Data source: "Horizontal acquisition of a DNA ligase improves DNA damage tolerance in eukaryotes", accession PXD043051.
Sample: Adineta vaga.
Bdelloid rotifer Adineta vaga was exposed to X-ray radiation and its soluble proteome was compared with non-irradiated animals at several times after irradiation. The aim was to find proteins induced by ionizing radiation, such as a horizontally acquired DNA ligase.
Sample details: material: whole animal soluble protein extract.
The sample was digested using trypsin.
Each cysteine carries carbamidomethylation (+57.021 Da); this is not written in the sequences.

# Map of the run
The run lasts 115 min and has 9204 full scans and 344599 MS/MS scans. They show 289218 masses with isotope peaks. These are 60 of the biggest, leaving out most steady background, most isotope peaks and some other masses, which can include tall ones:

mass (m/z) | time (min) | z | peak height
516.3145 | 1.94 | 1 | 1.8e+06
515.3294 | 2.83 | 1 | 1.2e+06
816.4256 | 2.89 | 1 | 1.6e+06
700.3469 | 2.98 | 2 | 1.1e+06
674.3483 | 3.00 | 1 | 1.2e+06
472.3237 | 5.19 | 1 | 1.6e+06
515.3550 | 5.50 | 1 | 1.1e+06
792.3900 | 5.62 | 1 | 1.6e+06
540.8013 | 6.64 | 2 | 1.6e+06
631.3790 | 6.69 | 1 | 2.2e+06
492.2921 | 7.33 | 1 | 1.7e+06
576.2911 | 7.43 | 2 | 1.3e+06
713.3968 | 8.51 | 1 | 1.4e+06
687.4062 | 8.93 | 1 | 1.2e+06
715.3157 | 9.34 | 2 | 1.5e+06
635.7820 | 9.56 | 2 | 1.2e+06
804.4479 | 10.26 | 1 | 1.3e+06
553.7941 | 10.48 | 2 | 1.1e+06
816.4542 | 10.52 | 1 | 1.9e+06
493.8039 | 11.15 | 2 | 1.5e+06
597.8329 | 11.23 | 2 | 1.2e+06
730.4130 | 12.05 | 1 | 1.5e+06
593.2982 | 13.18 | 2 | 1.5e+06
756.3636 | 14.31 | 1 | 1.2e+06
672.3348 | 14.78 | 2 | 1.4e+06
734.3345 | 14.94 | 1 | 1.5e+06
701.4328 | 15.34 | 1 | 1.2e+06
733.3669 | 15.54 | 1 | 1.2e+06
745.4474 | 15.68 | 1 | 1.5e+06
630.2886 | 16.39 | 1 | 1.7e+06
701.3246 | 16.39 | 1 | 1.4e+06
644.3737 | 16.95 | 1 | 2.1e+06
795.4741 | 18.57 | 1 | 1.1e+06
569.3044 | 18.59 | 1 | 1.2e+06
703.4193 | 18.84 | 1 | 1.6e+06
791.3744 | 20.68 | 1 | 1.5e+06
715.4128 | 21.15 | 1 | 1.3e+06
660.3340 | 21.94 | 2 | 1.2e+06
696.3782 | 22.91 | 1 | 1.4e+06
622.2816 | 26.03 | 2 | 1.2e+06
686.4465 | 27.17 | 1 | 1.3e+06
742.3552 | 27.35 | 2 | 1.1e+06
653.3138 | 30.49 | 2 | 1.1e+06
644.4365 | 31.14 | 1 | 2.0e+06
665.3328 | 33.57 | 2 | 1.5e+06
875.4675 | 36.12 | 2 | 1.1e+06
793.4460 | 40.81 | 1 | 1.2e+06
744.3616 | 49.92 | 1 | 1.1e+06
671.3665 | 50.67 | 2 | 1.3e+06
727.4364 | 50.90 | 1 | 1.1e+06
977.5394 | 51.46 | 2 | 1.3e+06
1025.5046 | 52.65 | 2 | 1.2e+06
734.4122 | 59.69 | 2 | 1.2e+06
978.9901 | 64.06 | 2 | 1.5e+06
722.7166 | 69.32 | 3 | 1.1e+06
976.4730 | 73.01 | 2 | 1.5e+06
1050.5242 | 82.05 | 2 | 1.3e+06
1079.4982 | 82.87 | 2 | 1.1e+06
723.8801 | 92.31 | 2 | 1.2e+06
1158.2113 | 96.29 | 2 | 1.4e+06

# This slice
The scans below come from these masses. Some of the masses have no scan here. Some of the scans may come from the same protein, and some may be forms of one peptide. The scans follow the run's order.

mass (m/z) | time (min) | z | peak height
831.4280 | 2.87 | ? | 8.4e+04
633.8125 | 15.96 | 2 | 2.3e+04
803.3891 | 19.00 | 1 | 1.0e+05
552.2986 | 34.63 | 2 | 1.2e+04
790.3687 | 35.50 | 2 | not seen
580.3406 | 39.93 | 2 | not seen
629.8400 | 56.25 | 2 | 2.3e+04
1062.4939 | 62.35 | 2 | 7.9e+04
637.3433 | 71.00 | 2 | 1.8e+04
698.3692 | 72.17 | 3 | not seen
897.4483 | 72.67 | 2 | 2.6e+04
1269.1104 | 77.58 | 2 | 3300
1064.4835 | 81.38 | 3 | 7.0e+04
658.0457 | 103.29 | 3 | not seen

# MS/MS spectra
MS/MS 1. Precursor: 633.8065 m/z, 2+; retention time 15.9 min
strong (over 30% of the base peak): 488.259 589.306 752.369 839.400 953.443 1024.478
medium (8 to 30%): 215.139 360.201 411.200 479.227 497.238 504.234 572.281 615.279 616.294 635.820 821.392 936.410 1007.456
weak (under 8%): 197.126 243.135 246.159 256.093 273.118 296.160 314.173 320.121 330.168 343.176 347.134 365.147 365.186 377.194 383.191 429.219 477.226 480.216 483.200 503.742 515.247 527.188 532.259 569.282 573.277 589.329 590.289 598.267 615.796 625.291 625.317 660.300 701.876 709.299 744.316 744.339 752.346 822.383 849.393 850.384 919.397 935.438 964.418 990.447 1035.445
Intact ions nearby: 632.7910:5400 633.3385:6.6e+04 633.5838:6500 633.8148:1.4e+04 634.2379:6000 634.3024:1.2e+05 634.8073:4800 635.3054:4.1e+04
Sequences that fit:
  EIANSYTQNAR: secure, 99%
Interpreted peaks:
m/z 215.139: a2+
m/z 243.135: b2+
m/z 246.159: y2+
m/z 273.118: int. ANS
m/z 296.160: b3-H2O+
m/z 314.173: b3+
m/z 343.176: y3-NH3+
m/z 347.134: int. NSY-H2O
m/z 360.201: y3+
m/z 365.147: int. NSY
m/z 411.200: y7-H2O++
m/z 477.226: y8++
m/z 488.259: y4+
m/z 497.238: b5-H2O+
m/z 503.742: y9-H2O++
m/z 504.234: y9-NH3++
m/z 515.247: b5+
m/z 569.282: y10++
m/z 572.281: y5-NH3+
m/z 589.306: y5+
m/z 625.291: precursor-NH3++
m/z 660.300: b6-H2O+
m/z 752.369: y6+
m/z 821.392: y7-H2O+
m/z 822.383: y7-NH3+
m/z 839.400: y7+
m/z 935.438: y8-H2O+
m/z 936.410: y8-NH3+
m/z 953.443: y8+
m/z 1007.456: y9-NH3+
m/z 1024.478: y9+

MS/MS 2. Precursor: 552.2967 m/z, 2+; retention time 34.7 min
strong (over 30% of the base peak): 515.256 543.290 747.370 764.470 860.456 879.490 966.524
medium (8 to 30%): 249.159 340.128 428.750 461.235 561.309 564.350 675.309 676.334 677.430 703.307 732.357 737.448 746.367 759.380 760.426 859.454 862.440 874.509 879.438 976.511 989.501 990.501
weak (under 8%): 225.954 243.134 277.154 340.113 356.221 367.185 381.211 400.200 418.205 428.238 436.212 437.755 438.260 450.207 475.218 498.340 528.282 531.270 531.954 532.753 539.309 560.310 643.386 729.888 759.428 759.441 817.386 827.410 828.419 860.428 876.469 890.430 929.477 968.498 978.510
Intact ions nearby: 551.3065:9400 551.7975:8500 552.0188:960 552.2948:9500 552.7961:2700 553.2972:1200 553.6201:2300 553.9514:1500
Sequences that fit:
  HSDSLYLLR: secure, 99%
Interpreted peaks:
m/z 340.128: b3+
m/z 543.290: precursor-H2O++
m/z 564.350: y4+
m/z 675.309: a6+
m/z 677.430: y5+
m/z 703.307: b6+
m/z 764.470: y6+
m/z 879.490: y7+
m/z 929.477: b8+
m/z 966.524: y8+

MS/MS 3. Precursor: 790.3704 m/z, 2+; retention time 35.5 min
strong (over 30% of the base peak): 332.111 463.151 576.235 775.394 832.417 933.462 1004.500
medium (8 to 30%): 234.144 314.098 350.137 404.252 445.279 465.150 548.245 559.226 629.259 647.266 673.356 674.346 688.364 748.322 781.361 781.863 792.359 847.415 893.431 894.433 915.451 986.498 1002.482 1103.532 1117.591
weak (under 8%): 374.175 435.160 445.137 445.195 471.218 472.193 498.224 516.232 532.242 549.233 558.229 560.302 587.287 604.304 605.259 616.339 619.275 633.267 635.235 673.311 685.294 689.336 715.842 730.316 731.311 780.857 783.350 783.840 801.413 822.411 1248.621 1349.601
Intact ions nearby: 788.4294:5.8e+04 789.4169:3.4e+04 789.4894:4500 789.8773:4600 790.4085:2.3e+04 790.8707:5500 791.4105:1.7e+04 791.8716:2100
Sequences that fit: no confident match

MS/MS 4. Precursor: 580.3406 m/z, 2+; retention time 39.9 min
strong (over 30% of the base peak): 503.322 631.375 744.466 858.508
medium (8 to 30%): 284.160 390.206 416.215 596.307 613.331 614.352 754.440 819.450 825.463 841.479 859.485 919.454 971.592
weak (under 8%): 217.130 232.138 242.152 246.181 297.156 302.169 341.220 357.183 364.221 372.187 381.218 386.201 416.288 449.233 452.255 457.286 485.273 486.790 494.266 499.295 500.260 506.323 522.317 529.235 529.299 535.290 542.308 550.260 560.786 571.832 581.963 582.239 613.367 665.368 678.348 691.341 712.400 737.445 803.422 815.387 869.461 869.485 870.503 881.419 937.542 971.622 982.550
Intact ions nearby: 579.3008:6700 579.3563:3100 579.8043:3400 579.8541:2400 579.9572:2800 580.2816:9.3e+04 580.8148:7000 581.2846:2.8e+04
Sequences that fit:
  STLNLQSGIVK: secure, 99%
Interpreted peaks:
m/z 242.152: int. LQ
m/z 246.181: y2+
m/z 284.160: b3-H2O+
m/z 302.169: b3+
m/z 341.220: int. LNL
m/z 364.221: y7-NH3++
m/z 386.201: int. LQSG
m/z 416.215: b4+
m/z 416.288: y4+
m/z 503.322: y5+
m/z 529.299: b5+
m/z 571.832: precursor-NH3++
m/z 613.367: y6-H2O+
m/z 614.352: y6-NH3+
m/z 631.375: y6+
m/z 744.466: y7+
m/z 841.479: y8-NH3+
m/z 858.508: y8+
m/z 971.592: y9+

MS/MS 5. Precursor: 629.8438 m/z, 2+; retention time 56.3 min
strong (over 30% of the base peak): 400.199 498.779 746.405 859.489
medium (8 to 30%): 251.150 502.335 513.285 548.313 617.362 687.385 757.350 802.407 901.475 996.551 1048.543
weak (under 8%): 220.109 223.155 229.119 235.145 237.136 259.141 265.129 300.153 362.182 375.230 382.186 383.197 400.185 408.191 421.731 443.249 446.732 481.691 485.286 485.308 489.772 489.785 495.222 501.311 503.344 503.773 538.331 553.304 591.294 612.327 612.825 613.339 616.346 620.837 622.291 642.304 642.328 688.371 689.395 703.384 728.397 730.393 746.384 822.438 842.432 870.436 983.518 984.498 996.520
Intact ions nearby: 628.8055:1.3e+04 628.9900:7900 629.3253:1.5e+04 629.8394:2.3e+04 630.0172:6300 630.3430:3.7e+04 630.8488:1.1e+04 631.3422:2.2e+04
Sequences that fit:
  YVHLEDLLTR: secure, 99%
Interpreted peaks:
m/z 223.155: int. HL-CO
m/z 229.119: int. DL
m/z 235.145: a2+
m/z 237.136: int. VH
m/z 251.150: int. HL
m/z 259.141: y2-NH3+
m/z 382.186: b3-H2O+
m/z 400.199: b3+
m/z 421.731: y7-NH3++
m/z 443.249: int. DLLT
m/z 485.286: a4+
m/z 485.308: y4-NH3+
m/z 489.772: y8-H2O++
m/z 495.222: int. HLED
m/z 498.779: y8++
m/z 502.335: y4+
m/z 513.285: b4+
m/z 548.313: y9++
m/z 617.362: y5+
m/z 620.837: precursor-H2O++
m/z 642.328: b5+
m/z 728.397: y6-H2O+
m/z 746.405: y6+
m/z 757.350: b6+
m/z 859.489: y7+
m/z 870.436: b7+
m/z 983.518: b8+
m/z 996.551: y8+

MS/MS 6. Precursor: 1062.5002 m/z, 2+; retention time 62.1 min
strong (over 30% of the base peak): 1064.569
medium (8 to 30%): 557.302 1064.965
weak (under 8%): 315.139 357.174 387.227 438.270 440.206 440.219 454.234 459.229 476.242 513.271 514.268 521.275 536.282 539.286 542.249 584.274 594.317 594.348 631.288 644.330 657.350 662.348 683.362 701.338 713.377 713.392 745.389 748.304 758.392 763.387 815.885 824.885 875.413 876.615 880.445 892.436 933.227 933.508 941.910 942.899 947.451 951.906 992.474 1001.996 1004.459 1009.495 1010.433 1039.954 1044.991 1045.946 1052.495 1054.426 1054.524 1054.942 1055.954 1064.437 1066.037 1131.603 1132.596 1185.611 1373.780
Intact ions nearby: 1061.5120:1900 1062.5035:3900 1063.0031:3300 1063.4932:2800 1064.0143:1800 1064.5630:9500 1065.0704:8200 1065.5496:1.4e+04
Sequences that fit:
  TSSVTVSTLDEEEEELEAR: probable, 90%
Interpreted peaks:
m/z 357.174: b4-H2O+
m/z 476.242: b5+
m/z 557.302: b6-H2O+
m/z 644.330: b7-H2O+
m/z 662.348: b7+
m/z 763.387: b8+
m/z 815.885: y14-H2O++
m/z 824.885: y14++
m/z 875.413: y7+
m/z 1004.459: y8+

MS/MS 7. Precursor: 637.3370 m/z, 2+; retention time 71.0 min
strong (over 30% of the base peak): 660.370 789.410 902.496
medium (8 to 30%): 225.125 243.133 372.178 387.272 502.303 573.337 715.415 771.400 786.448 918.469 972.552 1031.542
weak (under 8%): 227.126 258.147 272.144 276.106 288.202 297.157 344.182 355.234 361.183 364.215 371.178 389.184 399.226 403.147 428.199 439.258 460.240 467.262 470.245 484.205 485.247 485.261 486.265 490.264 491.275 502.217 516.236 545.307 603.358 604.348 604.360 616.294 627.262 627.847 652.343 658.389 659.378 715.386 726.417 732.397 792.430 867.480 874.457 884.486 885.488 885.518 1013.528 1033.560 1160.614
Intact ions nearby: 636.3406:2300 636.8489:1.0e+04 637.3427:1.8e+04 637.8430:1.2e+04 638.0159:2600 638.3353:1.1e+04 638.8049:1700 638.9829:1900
Sequences that fit:
  [Acetyl]-SLEIESADVIR: secure, 99%
Interpreted peaks:
m/z 225.125: b2-H2O+
m/z 243.133: b2+
m/z 288.202: y2+
m/z 344.182: a3+
m/z 372.178: b3+
m/z 387.272: y3+
m/z 399.226: int. ADVI
m/z 403.147: int. ESAD
m/z 485.261: b4+
m/z 502.303: y4+
m/z 573.337: y5+
m/z 660.370: y6+
m/z 771.400: y7-H2O+
m/z 789.410: y7+
m/z 884.486: y8-H2O+
m/z 885.488: y8-H2O+ iso1
m/z 902.496: y8+
m/z 1013.528: y9-H2O+
m/z 1031.542: y9+

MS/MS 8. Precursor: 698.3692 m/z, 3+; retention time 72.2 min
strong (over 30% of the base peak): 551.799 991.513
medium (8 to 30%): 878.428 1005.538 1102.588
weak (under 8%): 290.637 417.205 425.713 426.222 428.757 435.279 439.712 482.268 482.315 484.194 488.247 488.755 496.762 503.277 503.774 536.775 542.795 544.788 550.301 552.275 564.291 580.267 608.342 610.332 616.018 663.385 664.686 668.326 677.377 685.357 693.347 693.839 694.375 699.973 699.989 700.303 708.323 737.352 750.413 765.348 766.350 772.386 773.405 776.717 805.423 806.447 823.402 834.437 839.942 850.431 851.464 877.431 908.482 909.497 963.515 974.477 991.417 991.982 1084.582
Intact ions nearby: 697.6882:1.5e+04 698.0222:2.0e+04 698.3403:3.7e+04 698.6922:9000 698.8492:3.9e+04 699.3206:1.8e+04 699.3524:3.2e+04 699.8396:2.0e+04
Sequences that fit:
  WQQHQGLLPPGTSIDLFR: secure, 99%
Interpreted peaks:
m/z 290.637: b4++
m/z 435.279: y3+
m/z 439.712: b7++
m/z 503.277: y9++
m/z 542.795: y10-H2O++
m/z 544.788: b9++
m/z 550.301: y4+
m/z 551.799: y10++
m/z 580.267: b4+
m/z 608.342: y11++
m/z 663.385: y5+
m/z 708.323: b5+
m/z 737.352: a6+
m/z 750.413: y6+
m/z 765.348: b6+
m/z 834.437: y7-NH3+
m/z 850.431: a7+
m/z 851.464: y7+
m/z 878.428: b7+
m/z 908.482: y8+
m/z 963.515: a8+
m/z 974.477: b8-NH3+
m/z 991.513: b8+
m/z 1005.538: y9+
m/z 1084.582: y10-H2O+
m/z 1102.588: y10+

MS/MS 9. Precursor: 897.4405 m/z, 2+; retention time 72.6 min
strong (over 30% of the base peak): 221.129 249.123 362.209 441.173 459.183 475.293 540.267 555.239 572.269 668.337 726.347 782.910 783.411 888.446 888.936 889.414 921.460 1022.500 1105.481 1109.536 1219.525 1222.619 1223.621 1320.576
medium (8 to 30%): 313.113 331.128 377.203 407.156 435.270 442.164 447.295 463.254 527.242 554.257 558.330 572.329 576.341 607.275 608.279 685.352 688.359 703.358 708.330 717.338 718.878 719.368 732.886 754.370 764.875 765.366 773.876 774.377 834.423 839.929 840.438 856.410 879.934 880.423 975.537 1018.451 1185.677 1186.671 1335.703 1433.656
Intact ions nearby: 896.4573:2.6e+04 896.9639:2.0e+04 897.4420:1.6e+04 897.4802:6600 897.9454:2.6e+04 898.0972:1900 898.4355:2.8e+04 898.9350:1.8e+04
Sequences that fit:
  DNTQLLSTSFDHFIR: secure, 99%
Interpreted peaks:
m/z 313.113: b3-H2O+
m/z 331.128: b3+
m/z 435.270: y3+
m/z 441.173: b4-H2O+
m/z 459.183: b4+
m/z 554.257: b5-H2O+
m/z 555.239: b5-NH3+
m/z 572.269: b5+
m/z 572.329: y4+
m/z 685.352: b6+
m/z 754.370: b7-H2O+
m/z 782.910: y13++
m/z 783.411: y13++ iso1
m/z 834.423: y6+
m/z 839.929: y14++
m/z 840.438: y14++ iso1
m/z 856.410: b8-NH3+
m/z 888.446: precursor-H2O++
m/z 888.936: precursor-NH3++
m/z 921.460: y7+
m/z 1022.500: y8+
m/z 1109.536: y9+
m/z 1222.619: y10+
m/z 1223.621: y10+ iso1
m/z 1335.703: y11+
Another precursor seems to contribute: TFLLTNSEYWYTEK (2+, m/z 897.94): b2+ 249.123, b3+ 362.209, y3+ 377.203, b4+ 475.293, y4+ 540.267, b5+ 576.341, y5+ 726.347, y7+ 1018.451, y8+ 1105.481, y9+ 1219.525, y10+ 1320.576, y11+ 1433.656

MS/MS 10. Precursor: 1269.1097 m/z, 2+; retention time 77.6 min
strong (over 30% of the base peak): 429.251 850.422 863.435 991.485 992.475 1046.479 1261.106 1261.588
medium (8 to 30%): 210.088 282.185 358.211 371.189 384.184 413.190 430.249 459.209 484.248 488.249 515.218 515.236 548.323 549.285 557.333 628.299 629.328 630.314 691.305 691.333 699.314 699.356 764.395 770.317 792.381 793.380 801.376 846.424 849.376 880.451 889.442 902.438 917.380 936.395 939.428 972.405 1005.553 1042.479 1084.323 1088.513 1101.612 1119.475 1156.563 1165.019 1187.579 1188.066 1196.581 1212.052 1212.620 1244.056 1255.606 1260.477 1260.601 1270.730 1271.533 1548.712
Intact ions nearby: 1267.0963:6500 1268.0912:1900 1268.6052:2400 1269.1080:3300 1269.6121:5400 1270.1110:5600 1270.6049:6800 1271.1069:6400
Sequences that fit: unassigned

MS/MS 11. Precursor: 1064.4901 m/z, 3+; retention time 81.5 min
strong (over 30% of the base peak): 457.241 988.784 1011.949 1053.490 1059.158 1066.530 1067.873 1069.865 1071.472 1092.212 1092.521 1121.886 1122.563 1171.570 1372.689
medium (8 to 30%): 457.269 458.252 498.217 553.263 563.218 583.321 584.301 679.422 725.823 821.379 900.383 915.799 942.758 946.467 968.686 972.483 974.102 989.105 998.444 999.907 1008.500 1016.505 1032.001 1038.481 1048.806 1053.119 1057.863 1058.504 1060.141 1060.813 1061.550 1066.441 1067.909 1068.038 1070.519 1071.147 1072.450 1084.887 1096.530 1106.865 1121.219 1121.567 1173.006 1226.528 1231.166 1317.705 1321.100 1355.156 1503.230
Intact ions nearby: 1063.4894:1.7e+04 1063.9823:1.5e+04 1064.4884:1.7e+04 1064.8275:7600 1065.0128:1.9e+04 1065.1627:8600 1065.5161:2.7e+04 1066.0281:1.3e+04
Sequences that fit:
  LDTGELIHEYPPFDDSVHQVCWSFDGK: uncertain, 60%
Interpreted peaks:
m/z 498.217: b5-H2O+
m/z 553.263: y5+
m/z 998.444: y8+
m/z 1008.500: b9+
m/z 1171.570: b10+

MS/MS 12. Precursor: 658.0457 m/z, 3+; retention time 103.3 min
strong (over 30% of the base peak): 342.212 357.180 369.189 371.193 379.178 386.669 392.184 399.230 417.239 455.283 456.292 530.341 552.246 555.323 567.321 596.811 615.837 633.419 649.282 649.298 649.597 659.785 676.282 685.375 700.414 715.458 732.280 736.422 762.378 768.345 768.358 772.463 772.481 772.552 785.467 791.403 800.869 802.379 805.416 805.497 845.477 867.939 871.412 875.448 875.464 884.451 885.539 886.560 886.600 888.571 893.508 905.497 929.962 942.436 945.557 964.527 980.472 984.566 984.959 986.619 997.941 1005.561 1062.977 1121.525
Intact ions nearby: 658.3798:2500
Sequences that fit:
  LIDLYEQIVIELIELR: probable, 90%
Interpreted peaks:
m/z 399.230: y3-H2O+
m/z 417.239: y3+
m/z 455.283: b4+
m/z 772.463: y6+
m/z 875.448: b7+
m/z 885.539: y7+

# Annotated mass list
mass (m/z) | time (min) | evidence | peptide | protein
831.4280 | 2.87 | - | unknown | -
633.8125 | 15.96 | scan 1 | EIANSYTQNAR | STING ER exit protein (A0A814HVX4)
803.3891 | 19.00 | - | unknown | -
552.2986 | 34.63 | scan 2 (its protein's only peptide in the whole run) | HSDSLYLLR | Uncharacterized protein (A0A814RE51) (rests on one peptide)
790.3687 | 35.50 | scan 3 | unknown | -
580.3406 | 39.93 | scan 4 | STLNLQSGIVK | Angio-associated migratory cell protein (A0A814FHN4)
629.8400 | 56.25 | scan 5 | YVHLEDLLTR | WD40 repeat-containing protein SMU1 (A0A815HU03)
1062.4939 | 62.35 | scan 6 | TSSVTVSTLDEEEEELEAR | STING ER exit protein (A0A814HVX4)
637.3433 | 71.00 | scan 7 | [Acetyl]-SLEIESADVIR | WD40 repeat-containing protein SMU1 (A0A815HU03)
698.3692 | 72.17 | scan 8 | WQQHQGLLPPGTSIDLFR | WD40 repeat-containing protein SMU1 (A0A815HU03)
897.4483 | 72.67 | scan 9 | DNTQLLSTSFDHFIR | WD40 repeat-containing protein SMU1 (A0A815HU03)
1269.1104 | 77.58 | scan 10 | unknown | -
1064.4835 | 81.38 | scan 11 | LDTGELIHEYPPFDDSVHQVCWSFDGK (uncertain) | Angio-associated migratory cell protein (A0A814FHN4), if the peptide is right
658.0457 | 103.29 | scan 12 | LIDLYEQIVIELIELR | WD40 repeat-containing protein SMU1 (A0A815HU03)

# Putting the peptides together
- Scans 1 and 6: 2 peptides of STING ER exit protein (EDS130_LOCUS15602, A0A814HVX4, Adineta ricciae). These scans cover residues 150-179 of its 218 residues.
- Scans 5, 7, 8, 9 and 12: 5 peptides of WD40 repeat-containing protein SMU1 (BJG266_LOCUS12403, A0A815HU03, Adineta steineri). These scans cover residues 2-12, 73-88, 114-123, 171-188 and 318-332 of its 510 residues.